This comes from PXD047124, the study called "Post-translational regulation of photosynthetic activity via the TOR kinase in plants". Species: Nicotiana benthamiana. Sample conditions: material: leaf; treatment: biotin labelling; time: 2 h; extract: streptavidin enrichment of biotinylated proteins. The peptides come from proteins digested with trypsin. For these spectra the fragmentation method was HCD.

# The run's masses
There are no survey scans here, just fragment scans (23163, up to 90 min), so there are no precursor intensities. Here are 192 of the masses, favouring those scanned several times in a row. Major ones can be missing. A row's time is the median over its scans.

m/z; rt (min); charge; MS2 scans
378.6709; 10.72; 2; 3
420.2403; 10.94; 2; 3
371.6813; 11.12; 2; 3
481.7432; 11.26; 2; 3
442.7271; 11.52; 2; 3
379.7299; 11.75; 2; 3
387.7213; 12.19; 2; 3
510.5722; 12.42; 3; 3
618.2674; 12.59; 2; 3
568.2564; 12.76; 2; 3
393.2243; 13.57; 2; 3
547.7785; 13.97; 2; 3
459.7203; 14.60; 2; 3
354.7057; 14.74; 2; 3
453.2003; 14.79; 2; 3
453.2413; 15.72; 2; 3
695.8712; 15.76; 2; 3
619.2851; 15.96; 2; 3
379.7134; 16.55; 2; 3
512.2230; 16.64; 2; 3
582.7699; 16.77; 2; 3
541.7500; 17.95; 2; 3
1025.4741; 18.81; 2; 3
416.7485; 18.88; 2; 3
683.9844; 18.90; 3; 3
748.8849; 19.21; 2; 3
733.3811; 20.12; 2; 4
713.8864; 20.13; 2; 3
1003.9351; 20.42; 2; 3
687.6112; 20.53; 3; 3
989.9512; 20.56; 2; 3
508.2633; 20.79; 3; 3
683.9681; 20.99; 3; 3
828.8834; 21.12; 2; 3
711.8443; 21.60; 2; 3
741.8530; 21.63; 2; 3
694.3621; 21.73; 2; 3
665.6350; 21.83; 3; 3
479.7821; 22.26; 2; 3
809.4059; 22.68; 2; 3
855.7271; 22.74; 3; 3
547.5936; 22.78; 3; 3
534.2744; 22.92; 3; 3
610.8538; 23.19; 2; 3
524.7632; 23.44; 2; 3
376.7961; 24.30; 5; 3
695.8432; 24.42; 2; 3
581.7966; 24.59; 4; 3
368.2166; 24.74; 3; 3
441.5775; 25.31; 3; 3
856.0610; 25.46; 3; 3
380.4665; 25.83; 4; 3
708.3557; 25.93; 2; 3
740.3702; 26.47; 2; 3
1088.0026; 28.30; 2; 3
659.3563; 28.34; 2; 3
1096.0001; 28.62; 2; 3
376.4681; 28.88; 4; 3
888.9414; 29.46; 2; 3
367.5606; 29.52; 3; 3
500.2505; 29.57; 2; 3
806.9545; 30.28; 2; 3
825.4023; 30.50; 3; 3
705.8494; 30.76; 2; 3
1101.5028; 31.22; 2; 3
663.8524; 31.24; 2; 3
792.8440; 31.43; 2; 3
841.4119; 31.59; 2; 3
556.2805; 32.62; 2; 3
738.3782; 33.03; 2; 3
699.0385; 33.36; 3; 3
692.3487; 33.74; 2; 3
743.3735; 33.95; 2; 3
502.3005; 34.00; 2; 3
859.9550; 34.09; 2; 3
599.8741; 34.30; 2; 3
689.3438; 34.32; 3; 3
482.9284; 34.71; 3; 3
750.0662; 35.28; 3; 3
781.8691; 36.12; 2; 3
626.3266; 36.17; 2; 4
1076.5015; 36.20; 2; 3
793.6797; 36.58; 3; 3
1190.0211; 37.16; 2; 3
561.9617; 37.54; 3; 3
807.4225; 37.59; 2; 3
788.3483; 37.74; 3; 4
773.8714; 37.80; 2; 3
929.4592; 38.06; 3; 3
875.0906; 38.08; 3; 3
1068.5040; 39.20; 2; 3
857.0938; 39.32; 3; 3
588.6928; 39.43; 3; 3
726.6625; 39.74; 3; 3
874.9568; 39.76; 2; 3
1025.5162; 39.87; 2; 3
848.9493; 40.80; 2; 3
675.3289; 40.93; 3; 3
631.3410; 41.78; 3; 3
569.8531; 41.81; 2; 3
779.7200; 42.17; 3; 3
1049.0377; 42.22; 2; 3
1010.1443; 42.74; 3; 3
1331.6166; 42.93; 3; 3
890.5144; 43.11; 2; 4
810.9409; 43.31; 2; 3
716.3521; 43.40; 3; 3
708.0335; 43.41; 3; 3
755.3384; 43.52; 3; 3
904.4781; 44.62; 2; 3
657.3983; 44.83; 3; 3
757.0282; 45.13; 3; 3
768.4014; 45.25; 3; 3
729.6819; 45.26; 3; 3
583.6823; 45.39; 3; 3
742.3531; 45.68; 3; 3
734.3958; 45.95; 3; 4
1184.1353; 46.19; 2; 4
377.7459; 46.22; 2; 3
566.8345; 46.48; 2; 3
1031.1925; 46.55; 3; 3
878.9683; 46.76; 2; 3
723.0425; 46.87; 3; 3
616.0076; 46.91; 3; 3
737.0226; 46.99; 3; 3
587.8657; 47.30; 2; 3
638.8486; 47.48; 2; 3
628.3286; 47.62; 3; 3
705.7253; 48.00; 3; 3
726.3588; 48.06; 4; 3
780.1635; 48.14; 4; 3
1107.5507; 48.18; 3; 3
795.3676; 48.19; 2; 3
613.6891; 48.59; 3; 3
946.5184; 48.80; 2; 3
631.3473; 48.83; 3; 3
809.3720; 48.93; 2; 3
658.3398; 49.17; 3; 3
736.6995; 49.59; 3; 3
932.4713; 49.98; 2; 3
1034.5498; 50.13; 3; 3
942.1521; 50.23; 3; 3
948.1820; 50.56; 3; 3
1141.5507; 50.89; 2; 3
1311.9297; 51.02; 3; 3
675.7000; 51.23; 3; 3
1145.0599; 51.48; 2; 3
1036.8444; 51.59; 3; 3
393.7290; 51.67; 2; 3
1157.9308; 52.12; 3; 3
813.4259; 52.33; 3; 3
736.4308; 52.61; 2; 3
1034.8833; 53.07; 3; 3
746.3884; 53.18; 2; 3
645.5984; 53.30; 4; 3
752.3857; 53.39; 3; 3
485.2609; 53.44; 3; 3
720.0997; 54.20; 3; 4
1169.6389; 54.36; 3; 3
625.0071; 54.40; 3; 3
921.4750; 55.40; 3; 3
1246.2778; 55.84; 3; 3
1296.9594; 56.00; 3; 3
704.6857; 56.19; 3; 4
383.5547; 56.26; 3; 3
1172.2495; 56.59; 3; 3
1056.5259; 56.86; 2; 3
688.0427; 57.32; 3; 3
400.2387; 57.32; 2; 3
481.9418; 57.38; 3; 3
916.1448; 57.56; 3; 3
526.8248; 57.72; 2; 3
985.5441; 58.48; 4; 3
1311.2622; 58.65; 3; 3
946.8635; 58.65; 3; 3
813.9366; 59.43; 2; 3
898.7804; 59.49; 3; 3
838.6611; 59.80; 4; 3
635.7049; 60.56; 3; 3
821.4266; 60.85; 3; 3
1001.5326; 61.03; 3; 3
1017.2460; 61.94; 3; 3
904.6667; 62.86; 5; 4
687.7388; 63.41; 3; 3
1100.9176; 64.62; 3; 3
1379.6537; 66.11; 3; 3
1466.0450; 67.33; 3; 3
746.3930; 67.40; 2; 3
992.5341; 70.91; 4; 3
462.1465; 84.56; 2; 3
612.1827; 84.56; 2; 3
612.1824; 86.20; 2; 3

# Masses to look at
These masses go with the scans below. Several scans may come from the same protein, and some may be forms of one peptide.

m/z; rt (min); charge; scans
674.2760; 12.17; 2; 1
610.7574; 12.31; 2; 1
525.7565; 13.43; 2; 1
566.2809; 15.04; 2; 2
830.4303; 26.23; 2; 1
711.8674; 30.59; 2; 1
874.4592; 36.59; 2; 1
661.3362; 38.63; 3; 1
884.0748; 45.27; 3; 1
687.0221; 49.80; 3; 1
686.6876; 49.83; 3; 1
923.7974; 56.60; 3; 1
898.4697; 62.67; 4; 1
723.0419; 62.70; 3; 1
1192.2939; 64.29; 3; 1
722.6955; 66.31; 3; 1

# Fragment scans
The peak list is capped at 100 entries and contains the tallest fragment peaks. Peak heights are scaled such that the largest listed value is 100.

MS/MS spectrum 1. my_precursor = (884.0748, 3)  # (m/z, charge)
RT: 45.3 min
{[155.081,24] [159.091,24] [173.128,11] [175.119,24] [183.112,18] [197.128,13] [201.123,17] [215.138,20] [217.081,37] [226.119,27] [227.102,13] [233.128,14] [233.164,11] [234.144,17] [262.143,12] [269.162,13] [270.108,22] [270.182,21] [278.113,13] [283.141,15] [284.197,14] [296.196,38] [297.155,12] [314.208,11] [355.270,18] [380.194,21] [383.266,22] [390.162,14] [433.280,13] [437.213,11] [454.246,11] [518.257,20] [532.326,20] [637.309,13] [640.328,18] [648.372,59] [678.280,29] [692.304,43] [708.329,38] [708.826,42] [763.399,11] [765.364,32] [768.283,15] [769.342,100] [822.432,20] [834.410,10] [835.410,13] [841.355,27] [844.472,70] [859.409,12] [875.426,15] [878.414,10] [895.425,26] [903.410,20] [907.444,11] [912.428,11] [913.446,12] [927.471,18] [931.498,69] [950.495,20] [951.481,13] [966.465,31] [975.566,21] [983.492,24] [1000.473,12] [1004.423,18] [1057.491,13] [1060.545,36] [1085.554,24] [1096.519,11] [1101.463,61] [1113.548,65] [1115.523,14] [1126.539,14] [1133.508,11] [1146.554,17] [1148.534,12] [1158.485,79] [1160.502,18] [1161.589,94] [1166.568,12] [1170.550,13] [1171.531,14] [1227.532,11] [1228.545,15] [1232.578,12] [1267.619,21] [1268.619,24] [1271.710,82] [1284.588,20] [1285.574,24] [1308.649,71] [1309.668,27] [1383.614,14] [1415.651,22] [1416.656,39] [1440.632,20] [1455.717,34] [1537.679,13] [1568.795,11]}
Fragment assignments: y2+ +DK at 262.143; y6+ at 518.257; y7+ +C(cam) at 678.280; y8+ +Y at 841.355; y9+ +Y at 1004.423; y10+ +P at 1101.463; y11+ +G at 1158.485; y13+ +PQ at 1383.614; y13++ at 692.304; y14+ +G at 1440.632; y15+ +P at 1537.679; y15++ at 769.342; y24++ at 1232.578; b4+ at 454.246; b5+ +W at 640.328; b9+ at 950.495; b10+ +Y at 1113.548; b12+ +PG at 1267.619; a10+ at 1085.554; precursor-NH3+++ at 878.414; internal-GGY at 278.113; internal-GPQ at 283.141; internal-PGPQ at 380.194; internal-PGPQG at 437.213; imm. W at 159.091; b12+ isotope at 1268.619
Plausible peptides:
* WPLGWPVGGYPGPQGPYYC(cam)GAGADK | confident
From: Glutamine synthetase (LOC107766022, A0A1S3XKM0, Nicotiana tabacum)
Probable co-eluting peptide: VTLFFTESPTNPFLR (2+), giving y1+ at 175.119; b2+ at 201.123; b3+ at 314.208; y4+ at 532.326; y7+ at 844.472; y8+ at 931.498; y9+ at 1060.545; y10+ at 1161.589

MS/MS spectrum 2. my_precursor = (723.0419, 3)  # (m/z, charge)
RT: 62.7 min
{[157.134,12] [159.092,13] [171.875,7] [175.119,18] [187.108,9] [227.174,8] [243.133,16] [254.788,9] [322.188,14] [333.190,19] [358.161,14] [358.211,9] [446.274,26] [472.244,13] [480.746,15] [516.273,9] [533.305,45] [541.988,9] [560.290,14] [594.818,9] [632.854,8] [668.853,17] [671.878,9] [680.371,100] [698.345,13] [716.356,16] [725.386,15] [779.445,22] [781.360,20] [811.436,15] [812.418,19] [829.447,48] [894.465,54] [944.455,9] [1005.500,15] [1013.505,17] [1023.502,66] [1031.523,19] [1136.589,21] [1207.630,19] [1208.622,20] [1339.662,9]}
Fragment assignments: y1+ +R at 175.119; y3+ +TG at 333.190; y4+ +I at 446.274; y5+ +S at 533.305; y6+ +F at 680.371; y7+ +V at 779.445; y8+ +D at 894.465; y9+ +E at 1023.502; y10+ +I at 1136.589; y11+ +A at 1207.630; b4+ at 472.244; b6+ +PF at 716.356; b7+ +L at 829.447; b9+ +MA at 1031.523; y5-NH3+ at 516.273; y9-H2O+ at 1005.500; y10-NH3++ at 560.290; b6-H2O+ at 698.345; b7-H2O+ at 811.436; b7-NH3+ at 812.418; b9-H2O+ at 1013.505; internal-EL at 243.133; internal-IED at 358.161; internal-LPF at 358.211; y11+ isotope at 1208.622
Plausible peptides:
* QTELPFLMAIEDVFSITGR | confident
From: Elongation factor TuA, chloroplastic (TUFA, Q40450, Nicotiana sylvestris) (or a close relative)

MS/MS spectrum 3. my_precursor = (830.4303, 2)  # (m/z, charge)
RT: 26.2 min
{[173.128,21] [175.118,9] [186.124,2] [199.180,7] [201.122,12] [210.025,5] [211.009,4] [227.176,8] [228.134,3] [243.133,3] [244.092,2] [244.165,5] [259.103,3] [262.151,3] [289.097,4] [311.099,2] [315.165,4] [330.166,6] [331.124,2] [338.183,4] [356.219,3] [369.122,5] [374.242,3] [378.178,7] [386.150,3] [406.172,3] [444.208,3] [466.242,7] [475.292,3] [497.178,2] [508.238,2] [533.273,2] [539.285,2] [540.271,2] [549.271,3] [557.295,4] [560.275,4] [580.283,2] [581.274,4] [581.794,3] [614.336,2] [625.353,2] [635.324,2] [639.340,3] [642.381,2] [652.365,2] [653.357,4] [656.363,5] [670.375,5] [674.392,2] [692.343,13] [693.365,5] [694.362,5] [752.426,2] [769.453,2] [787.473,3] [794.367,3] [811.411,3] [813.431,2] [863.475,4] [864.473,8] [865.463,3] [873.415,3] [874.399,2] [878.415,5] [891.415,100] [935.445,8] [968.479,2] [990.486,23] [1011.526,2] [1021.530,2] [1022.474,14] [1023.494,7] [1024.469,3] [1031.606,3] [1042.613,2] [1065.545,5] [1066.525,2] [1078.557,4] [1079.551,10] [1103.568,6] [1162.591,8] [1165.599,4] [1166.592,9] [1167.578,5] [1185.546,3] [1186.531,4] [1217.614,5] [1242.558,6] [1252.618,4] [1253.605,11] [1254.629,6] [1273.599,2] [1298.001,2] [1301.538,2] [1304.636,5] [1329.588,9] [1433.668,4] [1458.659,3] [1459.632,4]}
Fragment assignments: y1+ +R at 175.118; y2+ +S at 262.151; y5+ +TGE at 549.271; y8+ +SAS at 794.367; y9+ +P at 891.415; y10+ +V at 990.486; y11+ +L at 1103.568; y12+ +N at 1217.614; y13+ +S at 1304.636; y14+ +E at 1433.668; b2+ +LL at 227.176; b3+ +E at 356.219; b5+ +SN at 557.295; b6+ +L at 670.375; b7+ +V at 769.453; y9-H2O+ at 873.415; y9-NH3+ at 874.399; b5-H2O+ at 539.285; b5-NH3+ at 540.271; b6-H2O+ at 652.365; b6-NH3+ at 653.357; b7-NH3+ at 752.426; b13-NH3+ at 1252.618; a2+ at 199.180; a6+ at 642.381; internal-SNL at 315.165; internal-LES at 330.166; internal-ESN at 331.124; internal-LESN at 444.208
Plausible peptides:
* LLESNLVPSASTGESR | confident
From: 14-3-3 protein 10 (LOC104227963, A0A1U7WWM6, Nicotiana sylvestris)

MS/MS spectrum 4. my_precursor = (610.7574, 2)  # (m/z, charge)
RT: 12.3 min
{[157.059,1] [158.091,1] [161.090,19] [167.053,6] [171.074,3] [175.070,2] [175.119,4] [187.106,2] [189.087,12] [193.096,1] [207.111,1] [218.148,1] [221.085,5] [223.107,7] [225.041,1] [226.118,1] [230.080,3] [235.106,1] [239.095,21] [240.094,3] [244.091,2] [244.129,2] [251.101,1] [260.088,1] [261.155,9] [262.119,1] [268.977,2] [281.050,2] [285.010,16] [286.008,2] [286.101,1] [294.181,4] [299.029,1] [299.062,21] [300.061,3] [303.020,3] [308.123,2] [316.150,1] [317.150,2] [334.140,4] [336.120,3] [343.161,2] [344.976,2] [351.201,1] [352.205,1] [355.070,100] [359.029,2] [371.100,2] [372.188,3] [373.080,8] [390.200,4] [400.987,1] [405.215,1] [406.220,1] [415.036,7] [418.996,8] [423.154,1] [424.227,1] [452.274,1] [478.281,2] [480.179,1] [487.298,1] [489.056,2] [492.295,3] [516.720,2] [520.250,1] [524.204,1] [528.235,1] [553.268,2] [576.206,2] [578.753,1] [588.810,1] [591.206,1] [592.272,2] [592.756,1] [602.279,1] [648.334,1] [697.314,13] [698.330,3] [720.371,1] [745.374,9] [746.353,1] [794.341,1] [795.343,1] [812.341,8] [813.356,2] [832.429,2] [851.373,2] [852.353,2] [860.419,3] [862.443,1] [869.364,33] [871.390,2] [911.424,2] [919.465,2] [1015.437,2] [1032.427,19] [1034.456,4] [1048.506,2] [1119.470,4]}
Fragment assignments: y2+ +NK at 261.155; y3+ +E at 390.200; y4+ +Y at 553.268; y6+ +SG at 697.314; y7+ +D at 812.341; y8+ +G at 869.364; y9+ +Y at 1032.427; y9++ at 516.720; y10+ +S at 1119.470; b2+ +TS at 189.087; b5+ +YGD at 524.204; y2-NH3+ at 244.129; y3-H2O+ at 372.188; y5-H2O+ at 592.272; y7-H2O+ at 794.341; b2-H2O+ at 171.074; b3-H2O+ at 334.140; a2+ at 161.090; internal-GDS at 260.088; internal-SYG at 308.123; internal-YGD at 336.120; internal-SYGD at 423.154
Plausible peptides:
* TSYGDSGYENK | confident
From: Stress protein DDR48-like (LOC104213908, A0A1U7V0I2, Nicotiana sylvestris)

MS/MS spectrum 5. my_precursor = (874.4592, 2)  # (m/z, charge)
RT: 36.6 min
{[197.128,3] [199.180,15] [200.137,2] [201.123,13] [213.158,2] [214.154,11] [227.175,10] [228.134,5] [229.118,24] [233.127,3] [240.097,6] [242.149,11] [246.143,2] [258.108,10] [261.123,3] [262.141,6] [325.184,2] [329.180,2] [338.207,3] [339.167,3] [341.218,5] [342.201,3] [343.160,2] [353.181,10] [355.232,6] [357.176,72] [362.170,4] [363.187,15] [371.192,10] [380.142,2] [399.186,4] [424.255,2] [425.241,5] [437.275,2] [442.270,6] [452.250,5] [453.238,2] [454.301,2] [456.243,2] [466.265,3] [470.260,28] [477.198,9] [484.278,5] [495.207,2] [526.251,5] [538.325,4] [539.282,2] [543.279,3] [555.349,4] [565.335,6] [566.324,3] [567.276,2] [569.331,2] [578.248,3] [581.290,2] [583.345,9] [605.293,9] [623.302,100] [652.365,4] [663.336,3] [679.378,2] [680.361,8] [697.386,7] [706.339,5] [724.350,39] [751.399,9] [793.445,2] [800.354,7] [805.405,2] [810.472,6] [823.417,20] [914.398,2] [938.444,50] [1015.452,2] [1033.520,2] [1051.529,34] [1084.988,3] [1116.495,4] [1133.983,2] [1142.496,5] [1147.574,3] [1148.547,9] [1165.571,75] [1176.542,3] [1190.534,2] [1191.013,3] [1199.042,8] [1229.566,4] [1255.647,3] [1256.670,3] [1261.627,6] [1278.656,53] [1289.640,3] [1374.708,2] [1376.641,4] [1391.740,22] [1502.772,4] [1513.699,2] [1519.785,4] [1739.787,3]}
Fragment assignments: y2+ +DK at 262.141; y3+ +T at 363.187; y4+ +Y at 526.251; y5+ +P at 623.302; y6+ +T at 724.350; y7+ +V at 823.417; y8+ +D at 938.444; y9+ +L at 1051.529; y10+ +N at 1165.571; y11+ +L at 1278.656; y12+ +L at 1391.740; y13+ +Q at 1519.785; b2+ +VE at 229.118; b3+ +Q at 357.176; b4+ +L at 470.260; b5+ +L at 583.345; b6+ +N at 697.386; b7+ +L at 810.472; y5-H2O+ at 605.293; y6-H2O+ at 706.339; y7-H2O+ at 805.405; y9-H2O+ at 1033.520; y10-NH3+ at 1148.547; y11-NH3+ at 1261.627; y12-NH3+ at 1374.708; y13-NH3+ at 1502.772; y13-H2O++ at 751.399; b3-H2O+ at 339.167; b4-H2O+ at 452.250; b4-NH3+ at 453.238; b5-H2O+ at 565.335; b6-H2O+ at 679.378; b6-NH3+ at 680.361; b7-NH3+ at 793.445; a2+ at 201.123; a3+ at 329.180; a5+ at 555.349; internal-LN-CO at 200.137; internal-QL-CO at 214.154; internal-LN at 228.134; internal-PY-CO at 233.127; internal-EQ-H2O at 240.097; internal-QL at 242.149; internal-EQ at 258.108; internal-PY at 261.123; internal-LLN at 341.218; internal-NLD at 343.160; internal-EQL-H2O at 353.181; internal-QLL at 355.232; internal-TPY at 362.170; internal-EQL at 371.192; internal-YTD at 380.142; internal-LLNL at 454.301; internal-LNLD at 456.243; internal-PYTD at 477.198; internal-EQLL at 484.278
Plausible peptides:
* VEQLLNLDVTPYTDK | confident
From: Glutamine synthetase (LOC107766022, A0A1S3XKM0, Nicotiana tabacum)
Probable co-eluting peptide: IIIDSNNNPEHFLTTNPYYDSR (3+), giving b2+ at 227.175; y6+ at 800.354; y7+ at 914.398; y8+ at 1015.452; y9+ at 1116.495; y11+ at 1376.641; y12+ at 1513.699

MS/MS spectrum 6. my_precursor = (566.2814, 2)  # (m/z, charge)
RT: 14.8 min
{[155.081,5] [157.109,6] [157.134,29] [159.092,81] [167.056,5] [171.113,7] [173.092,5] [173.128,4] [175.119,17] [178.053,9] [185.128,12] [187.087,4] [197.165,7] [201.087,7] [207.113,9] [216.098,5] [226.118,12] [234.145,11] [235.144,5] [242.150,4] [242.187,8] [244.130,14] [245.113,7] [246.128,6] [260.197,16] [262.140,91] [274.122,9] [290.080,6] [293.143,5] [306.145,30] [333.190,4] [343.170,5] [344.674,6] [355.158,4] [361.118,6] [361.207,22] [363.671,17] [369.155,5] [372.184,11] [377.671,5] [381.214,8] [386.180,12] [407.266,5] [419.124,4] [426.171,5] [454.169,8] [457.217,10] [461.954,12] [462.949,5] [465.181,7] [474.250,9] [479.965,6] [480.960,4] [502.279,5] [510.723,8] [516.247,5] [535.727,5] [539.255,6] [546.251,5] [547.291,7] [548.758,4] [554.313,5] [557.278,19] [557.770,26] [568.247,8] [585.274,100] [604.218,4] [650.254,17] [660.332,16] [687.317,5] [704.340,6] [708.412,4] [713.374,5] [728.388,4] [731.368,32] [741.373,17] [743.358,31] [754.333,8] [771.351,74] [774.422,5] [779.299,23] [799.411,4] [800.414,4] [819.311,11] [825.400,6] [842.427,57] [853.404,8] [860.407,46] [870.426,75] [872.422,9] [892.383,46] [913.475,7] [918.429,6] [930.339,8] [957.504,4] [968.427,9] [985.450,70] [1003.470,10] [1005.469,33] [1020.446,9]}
Fragment assignments: y2+ +DK at 262.140; y3+ +V at 361.207; y4+ +W at 547.291; y7+ +ENQ at 918.429; b3+ +RGE at 343.170; b4+ +N at 457.217; b5+ +Q at 585.274; b5++ at 293.143; b6+ +W at 771.351; b6++ at 386.180; b7+ +V at 870.426; b8+ +D at 985.450; y2-H2O+ at 244.130; y2-NH3+ at 245.113; b5-NH3+ at 568.247; b6-NH3+ at 754.333; b6-NH3++ at 377.671; b7-NH3+ at 853.404; b8-NH3+ at 968.427; a6+ at 743.358; a7+ at 842.427; precursor-H2O++ at 557.278; precursor-NH3++ at 557.770; imm. W at 159.092
Plausible peptides:
* RGENQWVDK | confident
From: Elongation factor TuA, chloroplastic (TUFA, Q40450, Nicotiana sylvestris) (or a close relative)
Probable co-eluting peptide: LC(cam)EAADEAVR (2+), giving y1+ at 175.119; b2+ at 274.122; y6+ at 660.332; y7+ at 731.368; y8+ at 860.407; y9+ at 1020.446

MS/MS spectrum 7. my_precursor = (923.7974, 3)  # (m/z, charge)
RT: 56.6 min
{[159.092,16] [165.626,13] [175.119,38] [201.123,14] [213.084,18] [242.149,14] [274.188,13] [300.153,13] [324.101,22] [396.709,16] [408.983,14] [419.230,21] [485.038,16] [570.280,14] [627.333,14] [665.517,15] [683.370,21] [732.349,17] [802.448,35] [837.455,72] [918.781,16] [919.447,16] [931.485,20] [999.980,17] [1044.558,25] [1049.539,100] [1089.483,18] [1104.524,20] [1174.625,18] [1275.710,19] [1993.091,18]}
Fragment assignments: none made
Plausible peptides: unassigned

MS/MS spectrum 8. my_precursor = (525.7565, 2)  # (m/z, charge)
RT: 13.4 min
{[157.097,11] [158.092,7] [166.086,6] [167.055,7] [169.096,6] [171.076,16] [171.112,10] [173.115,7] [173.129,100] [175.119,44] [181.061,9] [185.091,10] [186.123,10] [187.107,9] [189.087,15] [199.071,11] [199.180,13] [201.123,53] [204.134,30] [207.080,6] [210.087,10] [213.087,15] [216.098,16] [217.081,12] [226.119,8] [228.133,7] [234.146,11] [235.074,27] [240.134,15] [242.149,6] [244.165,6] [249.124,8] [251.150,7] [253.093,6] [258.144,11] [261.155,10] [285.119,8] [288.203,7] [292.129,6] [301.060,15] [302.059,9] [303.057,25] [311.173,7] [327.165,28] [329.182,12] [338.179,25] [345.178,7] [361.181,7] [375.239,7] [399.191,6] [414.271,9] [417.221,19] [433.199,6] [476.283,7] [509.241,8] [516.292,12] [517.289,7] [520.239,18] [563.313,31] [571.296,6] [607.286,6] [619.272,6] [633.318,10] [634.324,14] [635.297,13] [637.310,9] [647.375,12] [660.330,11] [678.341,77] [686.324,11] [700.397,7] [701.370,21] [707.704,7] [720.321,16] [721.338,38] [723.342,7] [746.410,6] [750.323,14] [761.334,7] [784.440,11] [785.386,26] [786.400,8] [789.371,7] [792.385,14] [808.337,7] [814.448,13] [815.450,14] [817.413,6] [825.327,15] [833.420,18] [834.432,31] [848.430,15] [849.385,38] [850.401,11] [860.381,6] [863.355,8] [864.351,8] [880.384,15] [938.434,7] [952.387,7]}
Fragment assignments: y1+ +R at 175.119; y2+ +L at 288.203; y3+ +S at 375.239; y4+ +T at 476.283; y5+ +S at 563.313; y6+ +D at 678.341; y8+ +GV at 834.432; b2+ +ES at 217.081; y1-NH3+ at 158.092; y6-H2O+ at 660.330; y8-NH3+ at 817.413; b2-H2O+ at 199.071; a2+ at 189.087
Plausible peptides:
* ESGVDSTSLR | confident
From: Acetolactate synthase small subunit 2, chloroplastic-like (LOC104236392, A0A1U7XG28, Nicotiana sylvestris)

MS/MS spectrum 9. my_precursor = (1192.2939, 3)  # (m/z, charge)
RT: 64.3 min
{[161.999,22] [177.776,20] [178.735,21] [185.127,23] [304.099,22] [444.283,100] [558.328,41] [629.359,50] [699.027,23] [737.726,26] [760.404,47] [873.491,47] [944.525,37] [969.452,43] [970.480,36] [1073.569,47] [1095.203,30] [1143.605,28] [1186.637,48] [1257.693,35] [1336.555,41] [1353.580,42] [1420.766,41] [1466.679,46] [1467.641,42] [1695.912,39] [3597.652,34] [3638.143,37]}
Fragment assignments: y4+ at 444.283; y5+ +N at 558.328; y6+ +A at 629.359; y7+ +M at 760.404; y8+ +L at 873.491; y9+ +A at 944.525; y10+ +E at 1073.569; y11+ +L at 1186.637; y12+ +A at 1257.693; b8+ at 969.452; b12+ at 1353.580; b13+ +I at 1466.679; internal-AL at 185.127
Plausible peptides:
* ELLSSYEFPGDDIPIISGSALLALEALMANPSIK | fairly confident
From: Elongation factor TuA, chloroplastic (TUFA, Q40450, Nicotiana sylvestris)

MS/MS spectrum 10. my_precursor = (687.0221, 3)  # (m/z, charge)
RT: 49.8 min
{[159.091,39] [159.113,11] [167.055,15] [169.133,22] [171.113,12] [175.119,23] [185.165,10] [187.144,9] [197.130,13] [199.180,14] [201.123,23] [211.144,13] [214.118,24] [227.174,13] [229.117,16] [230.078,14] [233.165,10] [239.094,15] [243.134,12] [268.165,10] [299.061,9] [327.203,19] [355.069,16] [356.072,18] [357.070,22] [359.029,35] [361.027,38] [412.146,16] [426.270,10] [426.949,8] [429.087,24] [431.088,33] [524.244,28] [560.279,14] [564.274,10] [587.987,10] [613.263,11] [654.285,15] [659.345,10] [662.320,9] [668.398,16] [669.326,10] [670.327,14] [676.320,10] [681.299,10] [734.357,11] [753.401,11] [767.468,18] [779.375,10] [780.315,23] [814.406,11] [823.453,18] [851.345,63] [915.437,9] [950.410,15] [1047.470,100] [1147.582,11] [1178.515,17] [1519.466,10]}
Fragment assignments: y1+ +R at 175.119; y6+ at 780.315; y7+ +A at 851.345; y8+ +V at 950.410; y9+ +P at 1047.470; y9++ at 524.244; y10+ +M at 1178.515; b2+ +VN at 214.118; b3+ +L at 327.203; b4+ +V at 426.270; b7+ +VEL at 767.468; internal-PVA at 268.165
Plausible peptides:
* VNLVVELIMPVAC(cam)EQGMR picked at isotope +1 | confident
From: Elongation factor TuA, chloroplastic (TUFA, Q40450, Nicotiana sylvestris)

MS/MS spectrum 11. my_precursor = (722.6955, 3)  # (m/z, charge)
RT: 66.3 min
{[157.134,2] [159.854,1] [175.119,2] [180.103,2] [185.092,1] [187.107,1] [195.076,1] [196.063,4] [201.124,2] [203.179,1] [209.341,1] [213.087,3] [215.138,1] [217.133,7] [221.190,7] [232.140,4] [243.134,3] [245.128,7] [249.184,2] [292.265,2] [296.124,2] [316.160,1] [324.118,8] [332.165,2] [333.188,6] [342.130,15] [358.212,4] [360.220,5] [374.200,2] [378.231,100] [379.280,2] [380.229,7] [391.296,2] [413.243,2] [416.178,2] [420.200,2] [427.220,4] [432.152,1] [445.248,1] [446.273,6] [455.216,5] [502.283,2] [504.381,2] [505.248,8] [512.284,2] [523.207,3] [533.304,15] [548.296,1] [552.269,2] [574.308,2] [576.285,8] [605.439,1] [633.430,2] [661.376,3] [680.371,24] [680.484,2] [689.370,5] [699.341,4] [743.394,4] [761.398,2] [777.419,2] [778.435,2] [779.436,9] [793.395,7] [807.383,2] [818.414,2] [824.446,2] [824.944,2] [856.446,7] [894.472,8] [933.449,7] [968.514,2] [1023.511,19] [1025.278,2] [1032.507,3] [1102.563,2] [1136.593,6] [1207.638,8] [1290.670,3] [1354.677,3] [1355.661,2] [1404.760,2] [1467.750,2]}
Against scan 2, the neutral mass is about 1.04 Da lighter. Shared peaks include that scan's y4+, y5+, y6+, y7+, y8+, y9+, y10+ and y11+.
Fragment assignments: y1+ +R at 175.119; y2+ +G at 232.140; y3+ +T at 333.188; y4+ +I at 446.273; y5+ +S at 533.304; y6+ +F at 680.371; y7+ +V at 779.436; y8+ +D at 894.472; y9+ +E at 1023.511; y10+ +I at 1136.593; y11+ +A at 1207.638; y12+ +M(ox) at 1354.677; y13+ +L at 1467.750; y15++ +PF at 856.446; b2+ +(pyro)-QT at 213.087; b3+ +E at 342.130; b4+ +L at 455.216; b5+ +P at 552.269; b6+ +F at 699.341; y3-NH3+ at 316.160; y12-CH4SO+ at 1290.670; y15-CH4SO++ at 824.446; y17-H2O++ at 968.514; b2-H2O+ at 195.076; b2-NH3+ at 196.063; b3-H2O+ at 324.118; a2+ at 185.092; a4+ at 427.220; internal-LM(ox)A at 332.165; internal-LPF at 358.212; internal-LM(ox)AI at 445.248; internal-PFLM(ox) at 505.248; internal-PFLM(ox)A at 576.285; internal-PFLM(ox)AI at 689.370; y15-CH4SO++ isotope at 824.944
Plausible peptides:
* (pyro)-QTELPFLM(ox)AIEDVFSITGR | confident
From: Elongation factor TuA, chloroplastic (TUFA, Q40450, Nicotiana sylvestris) (or a close relative)

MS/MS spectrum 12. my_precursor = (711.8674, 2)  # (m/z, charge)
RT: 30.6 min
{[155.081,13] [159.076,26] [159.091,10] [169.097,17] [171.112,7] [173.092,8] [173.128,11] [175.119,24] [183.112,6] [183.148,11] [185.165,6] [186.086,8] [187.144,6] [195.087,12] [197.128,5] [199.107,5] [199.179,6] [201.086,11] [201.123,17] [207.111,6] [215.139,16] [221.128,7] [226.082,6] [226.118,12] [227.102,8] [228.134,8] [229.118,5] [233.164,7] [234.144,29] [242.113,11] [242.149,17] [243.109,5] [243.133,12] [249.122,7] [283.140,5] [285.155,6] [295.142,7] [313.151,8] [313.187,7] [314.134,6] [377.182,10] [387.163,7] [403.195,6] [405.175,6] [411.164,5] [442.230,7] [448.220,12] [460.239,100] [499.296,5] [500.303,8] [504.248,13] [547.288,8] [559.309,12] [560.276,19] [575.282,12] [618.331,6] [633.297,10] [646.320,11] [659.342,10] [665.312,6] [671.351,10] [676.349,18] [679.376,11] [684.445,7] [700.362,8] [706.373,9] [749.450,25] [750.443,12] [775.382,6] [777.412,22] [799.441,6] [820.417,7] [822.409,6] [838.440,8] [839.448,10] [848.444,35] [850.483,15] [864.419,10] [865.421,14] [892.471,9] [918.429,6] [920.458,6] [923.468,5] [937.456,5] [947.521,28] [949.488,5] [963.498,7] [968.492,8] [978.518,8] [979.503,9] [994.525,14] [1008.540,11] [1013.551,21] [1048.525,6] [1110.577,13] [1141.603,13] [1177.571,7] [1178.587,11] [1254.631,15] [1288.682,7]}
Fragment assignments: y2+ +SK at 234.144; y4+ +PE at 460.239; y5+ +V at 559.309; y6+ +F at 706.373; y7+ +A at 777.412; y8+ +A at 848.444; y9+ +V at 947.521; y10+ +Y at 1110.577; y12+ +GS at 1254.631; y13++ +P at 676.349; b2+ +AP at 169.097; b3+ +G at 226.118; b4+ +S at 313.151; b6+ +YV at 575.282; b7+ +A at 646.320; b9+ +AF at 864.419; b10+ +V at 963.498; y4-H2O+ at 442.230; y10-NH3++ at 547.288; b4-H2O+ at 295.142; a4+ at 285.155; internal-PGS at 242.113; internal-VAA at 242.149; internal-PES at 314.134; internal-PGSY at 405.175; internal-PGSYV at 504.248
Plausible peptides:
* APGSYVAAFVPESK | confident
From: Uncharacterized protein LOC107819466 (LOC107819466, A0AC58TID6, Nicotiana tabacum)

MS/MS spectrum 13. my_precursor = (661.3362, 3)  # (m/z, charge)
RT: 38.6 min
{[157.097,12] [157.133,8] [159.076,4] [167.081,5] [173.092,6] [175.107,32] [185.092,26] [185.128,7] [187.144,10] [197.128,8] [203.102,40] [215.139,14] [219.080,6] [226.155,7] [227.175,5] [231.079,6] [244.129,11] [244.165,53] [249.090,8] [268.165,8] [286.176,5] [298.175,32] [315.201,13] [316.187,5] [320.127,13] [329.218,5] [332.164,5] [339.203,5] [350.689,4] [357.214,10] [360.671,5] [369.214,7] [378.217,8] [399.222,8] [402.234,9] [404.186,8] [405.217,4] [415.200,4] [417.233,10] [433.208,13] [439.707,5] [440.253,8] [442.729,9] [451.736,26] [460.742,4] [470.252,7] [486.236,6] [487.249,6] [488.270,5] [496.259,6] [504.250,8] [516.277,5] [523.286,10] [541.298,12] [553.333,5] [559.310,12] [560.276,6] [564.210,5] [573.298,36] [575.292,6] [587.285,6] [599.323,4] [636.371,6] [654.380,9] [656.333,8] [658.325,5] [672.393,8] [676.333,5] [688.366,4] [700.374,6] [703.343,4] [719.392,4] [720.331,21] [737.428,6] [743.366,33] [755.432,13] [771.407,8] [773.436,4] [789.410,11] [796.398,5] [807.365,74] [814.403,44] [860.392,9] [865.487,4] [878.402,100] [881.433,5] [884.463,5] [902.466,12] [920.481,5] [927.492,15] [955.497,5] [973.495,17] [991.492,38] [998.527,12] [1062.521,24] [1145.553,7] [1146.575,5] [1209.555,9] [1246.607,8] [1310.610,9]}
Fragment assignments: y2+ +PK at 244.165; y3+ +A at 315.201; y4+ +S at 402.234; y5+ +N at 516.277; y6+ +G at 573.298; y7+ +M(ox) at 720.331; y7++ at 360.671; y8+ +S at 807.365; y8++ at 404.186; y9+ +A at 878.402; y9++ at 439.707; y10+ +L at 991.492; y11+ +A at 1062.521; y12+ +M(ox) at 1209.555; y13+ +T at 1310.610; b2+ +TT at 203.102; b3+ +L at 316.187; b4+ +T at 417.233; b5+ +A at 488.270; b6+ +A at 559.310; b7+ +L at 672.393; b8+ +T at 773.436; b9+ +M(ox) at 920.481; y2-H2O+ at 226.155; y7-CH4SO+ at 656.333; y8-CH4SO+ at 743.366; y9-CH4SO+ at 814.403; y9-H2O+ at 860.392; y10-CH4SO+ at 927.492; y11-CH4SO+ at 998.527; y12-CH4SO+ at 1145.553; y13-CH4SO+ at 1246.607; y14-H2O++ at 703.343; y18-H2O++ at 881.433; b2-H2O+ at 185.092; b3-H2O+ at 298.175; b4-H2O+ at 399.222; b6-H2O+ at 541.298; b7-H2O+ at 654.380; b8-H2O+ at 755.432; b9-H2O+ at 902.466; b10-H2O+ at 973.495; a2+ at 175.107; internal-AL-CO at 157.133; internal-AS at 159.076; internal-TA at 173.092; internal-AL at 185.128; internal-TL-CO at 187.144; internal-TL-H2O at 197.128; internal-TL at 215.139; internal-M(ox)A at 219.080; internal-TM(ox)-H2O at 231.079; internal-TAA at 244.129; internal-TM(ox) at 249.090; internal-LTA-H2O at 268.165; internal-LTA at 286.176; internal-TM(ox)A at 320.127; internal-M(ox)AL at 332.164; internal-LTAA at 357.214; internal-ALTM(ox) at 433.208
Plausible peptides:
* TTLTAALTM(ox)ALASM(ox)GNSAPK | confident
From: Elongation factor TuA, chloroplastic (TUFA, Q40450, Nicotiana sylvestris) (or a close relative)

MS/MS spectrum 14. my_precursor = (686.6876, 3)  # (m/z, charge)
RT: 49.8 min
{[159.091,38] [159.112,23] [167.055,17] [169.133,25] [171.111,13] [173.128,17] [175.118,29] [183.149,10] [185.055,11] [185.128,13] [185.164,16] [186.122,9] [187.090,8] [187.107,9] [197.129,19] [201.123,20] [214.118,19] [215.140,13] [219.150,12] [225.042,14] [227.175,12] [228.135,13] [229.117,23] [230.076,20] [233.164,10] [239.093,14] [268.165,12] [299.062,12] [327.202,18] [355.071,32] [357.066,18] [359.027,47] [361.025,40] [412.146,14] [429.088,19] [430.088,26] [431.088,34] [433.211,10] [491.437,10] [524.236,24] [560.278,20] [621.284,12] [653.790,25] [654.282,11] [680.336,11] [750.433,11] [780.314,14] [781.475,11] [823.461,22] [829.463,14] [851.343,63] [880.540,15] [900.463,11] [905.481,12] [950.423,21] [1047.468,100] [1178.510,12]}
Fragment assignments: y1+ +R at 175.118; y6+ at 780.314; y7+ +A at 851.343; y8+ +V at 950.423; y9+ +P at 1047.468; y9++ at 524.236; y10+ +M at 1178.510; b2+ +VN at 214.118; b3+ +L at 327.202; b8+ at 880.540; b7-NH3+ at 750.433; a2+ at 186.122; internal-PVA at 268.165
Plausible peptides:
* VNLVVELIMPVAC(cam)EQGMR | fairly confident
From: Elongation factor TuA, chloroplastic (TUFA, Q40450, Nicotiana sylvestris)

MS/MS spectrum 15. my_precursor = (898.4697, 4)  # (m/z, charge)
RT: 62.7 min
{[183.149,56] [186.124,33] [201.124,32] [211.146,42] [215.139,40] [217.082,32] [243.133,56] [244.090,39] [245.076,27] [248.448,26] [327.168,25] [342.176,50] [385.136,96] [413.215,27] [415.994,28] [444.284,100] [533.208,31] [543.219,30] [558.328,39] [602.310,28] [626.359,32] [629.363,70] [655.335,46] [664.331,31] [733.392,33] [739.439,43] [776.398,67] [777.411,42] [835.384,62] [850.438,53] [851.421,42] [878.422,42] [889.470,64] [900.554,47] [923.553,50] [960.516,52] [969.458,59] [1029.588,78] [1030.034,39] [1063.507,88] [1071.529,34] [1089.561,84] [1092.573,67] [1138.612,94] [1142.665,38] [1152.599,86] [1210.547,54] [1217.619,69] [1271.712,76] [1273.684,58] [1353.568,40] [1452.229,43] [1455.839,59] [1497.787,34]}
Against scan 9, this peptide measures about 15.99 Da heavier. Recurring here: that scan's b8+, b12+, y4+, y5+ and y6+. Shifted by that mass: that scan's y7+ to 776.398, y8+ to 889.470, y9+ to 960.516, y10+ to 1089.561, y12+ to 1273.684.
Fragment assignments: y4+ at 444.284; y5+ +N at 558.328; y6+ +A at 629.363; y7+ +M(ox) at 776.398; y8+ +L at 889.470; y9+ +A at 960.516; y10+ +E at 1089.561; y12+ +AL at 1273.684; b2+ +EL at 243.133; b8+ at 969.458; b12+ at 1353.568; y10-H2O+ at 1071.529; a2+ at 215.139; internal-PGDD at 385.136
Plausible peptides:
* ELLSSYEFPGDDIPIISGSALLALEALM(ox)ANPSIK | fairly confident
From: Elongation factor TuA, chloroplastic (TUFA, Q40450, Nicotiana sylvestris)

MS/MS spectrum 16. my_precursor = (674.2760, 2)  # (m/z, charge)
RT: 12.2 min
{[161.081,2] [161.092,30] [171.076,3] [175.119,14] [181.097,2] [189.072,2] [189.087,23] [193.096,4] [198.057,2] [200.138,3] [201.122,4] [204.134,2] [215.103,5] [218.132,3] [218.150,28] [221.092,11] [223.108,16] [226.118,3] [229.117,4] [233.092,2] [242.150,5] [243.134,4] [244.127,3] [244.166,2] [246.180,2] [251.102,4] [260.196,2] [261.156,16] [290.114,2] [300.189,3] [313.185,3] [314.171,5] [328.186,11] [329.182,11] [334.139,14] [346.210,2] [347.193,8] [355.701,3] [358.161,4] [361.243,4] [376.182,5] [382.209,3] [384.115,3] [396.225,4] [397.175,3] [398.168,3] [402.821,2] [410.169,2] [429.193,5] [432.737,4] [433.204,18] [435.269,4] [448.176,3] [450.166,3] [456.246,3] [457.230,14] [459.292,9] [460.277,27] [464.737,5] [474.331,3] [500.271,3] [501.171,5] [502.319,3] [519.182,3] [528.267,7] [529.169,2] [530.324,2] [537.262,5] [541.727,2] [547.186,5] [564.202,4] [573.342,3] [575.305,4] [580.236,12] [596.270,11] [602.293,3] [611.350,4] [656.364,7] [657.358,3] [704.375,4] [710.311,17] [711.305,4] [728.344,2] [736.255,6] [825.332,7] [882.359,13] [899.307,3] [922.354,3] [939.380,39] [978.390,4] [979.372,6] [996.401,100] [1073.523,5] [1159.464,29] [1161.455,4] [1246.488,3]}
Fragment assignments: y2+ +NK at 261.156; y3+ +D at 376.182; y4+ +G at 433.204; y5+ +Y at 596.270; y6+ +N at 710.311; y7+ +D at 825.332; y8+ +G at 882.359; y9+ +G at 939.380; y10+ +G at 996.401; y11+ +Y at 1159.464; y11++ at 580.236; y12+ +S at 1246.488; b2+ +TS at 189.087; y2-NH3+ at 244.127; y9-NH3+ at 922.354; y10-H2O+ at 978.390; y10-NH3+ at 979.372; b2-H2O+ at 171.076; b3-H2O+ at 334.139; a2+ at 161.092; internal-YG-CO at 193.096; internal-YG at 221.092; internal-SY-CO at 223.108; internal-SY-H2O at 233.092; internal-SY at 251.102
Plausible peptides:
* TSYGGGDNYGDNK | confident
From: Stress protein DDR48-like (LOC104213908, A0A1U7V0I2, Nicotiana sylvestris)

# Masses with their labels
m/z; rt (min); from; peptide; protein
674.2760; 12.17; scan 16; TSYGGGDNYGDNK; Stress protein DDR48-like (A0A1U7V0I2)
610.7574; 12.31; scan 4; TSYGDSGYENK; Stress protein DDR48-like (A0A1U7V0I2)
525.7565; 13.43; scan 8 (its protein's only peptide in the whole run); ESGVDSTSLR; Acetolactate synthase small subunit 2, chloroplastic-like (A0A1U7XG28) (rests on one peptide)
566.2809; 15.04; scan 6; RGENQWVDK; TUFA (or a close relative)
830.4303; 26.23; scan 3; LLESNLVPSASTGESR; 14-3-3 protein 10 (A0A1U7WWM6)
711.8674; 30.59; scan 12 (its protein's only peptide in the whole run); APGSYVAAFVPESK; Uncharacterized protein LOC107819466 (A0AC58TID6) (rests on one peptide)
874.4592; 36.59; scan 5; VEQLLNLDVTPYTDK; Glutamine synthetase (A0A1S3XKM0)
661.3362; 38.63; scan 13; TTLTAALTM(ox)ALASM(ox)GNSAPK; TUFA (or a close relative)
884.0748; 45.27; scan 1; WPLGWPVGGYPGPQGPYYC(cam)GAGADK; Glutamine synthetase (A0A1S3XKM0)
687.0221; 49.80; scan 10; VNLVVELIMPVAC(cam)EQGMR picked at isotope +1; TUFA
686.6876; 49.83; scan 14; VNLVVELIMPVAC(cam)EQGMR; TUFA
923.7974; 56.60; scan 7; unknown; -
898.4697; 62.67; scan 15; ELLSSYEFPGDDIPIISGSALLALEALM(ox)ANPSIK; TUFA
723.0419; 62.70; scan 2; QTELPFLMAIEDVFSITGR; TUFA (or a close relative)
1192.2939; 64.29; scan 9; ELLSSYEFPGDDIPIISGSALLALEALMANPSIK; TUFA
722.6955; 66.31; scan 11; (pyro)-QTELPFLM(ox)AIEDVFSITGR; TUFA (or a close relative)

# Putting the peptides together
- Scans 1 and 5: 2 peptides of Glutamine synthetase (LOC107766022, A0A1S3XKM0, Nicotiana tabacum). These scans cover residues 64-78 and 201-225 of its 432 residues.
- Scans 2, 6, 9, 10, 11, 13, 14 and 15: 5 peptides of Elongation factor TuA, chloroplastic (TUFA, Q40450, Nicotiana sylvestris). These scans cover residues 95-114, 225-267, 285-303 and 441-458 of its 478 residues. 3 of the peptides could also come from a close relative.
- Scans 4 and 16: 2 peptides of Stress protein DDR48-like (LOC104213908, A0A1U7V0I2, Nicotiana sylvestris). These scans cover residues 47-59 and 92-102 of its 249 residues.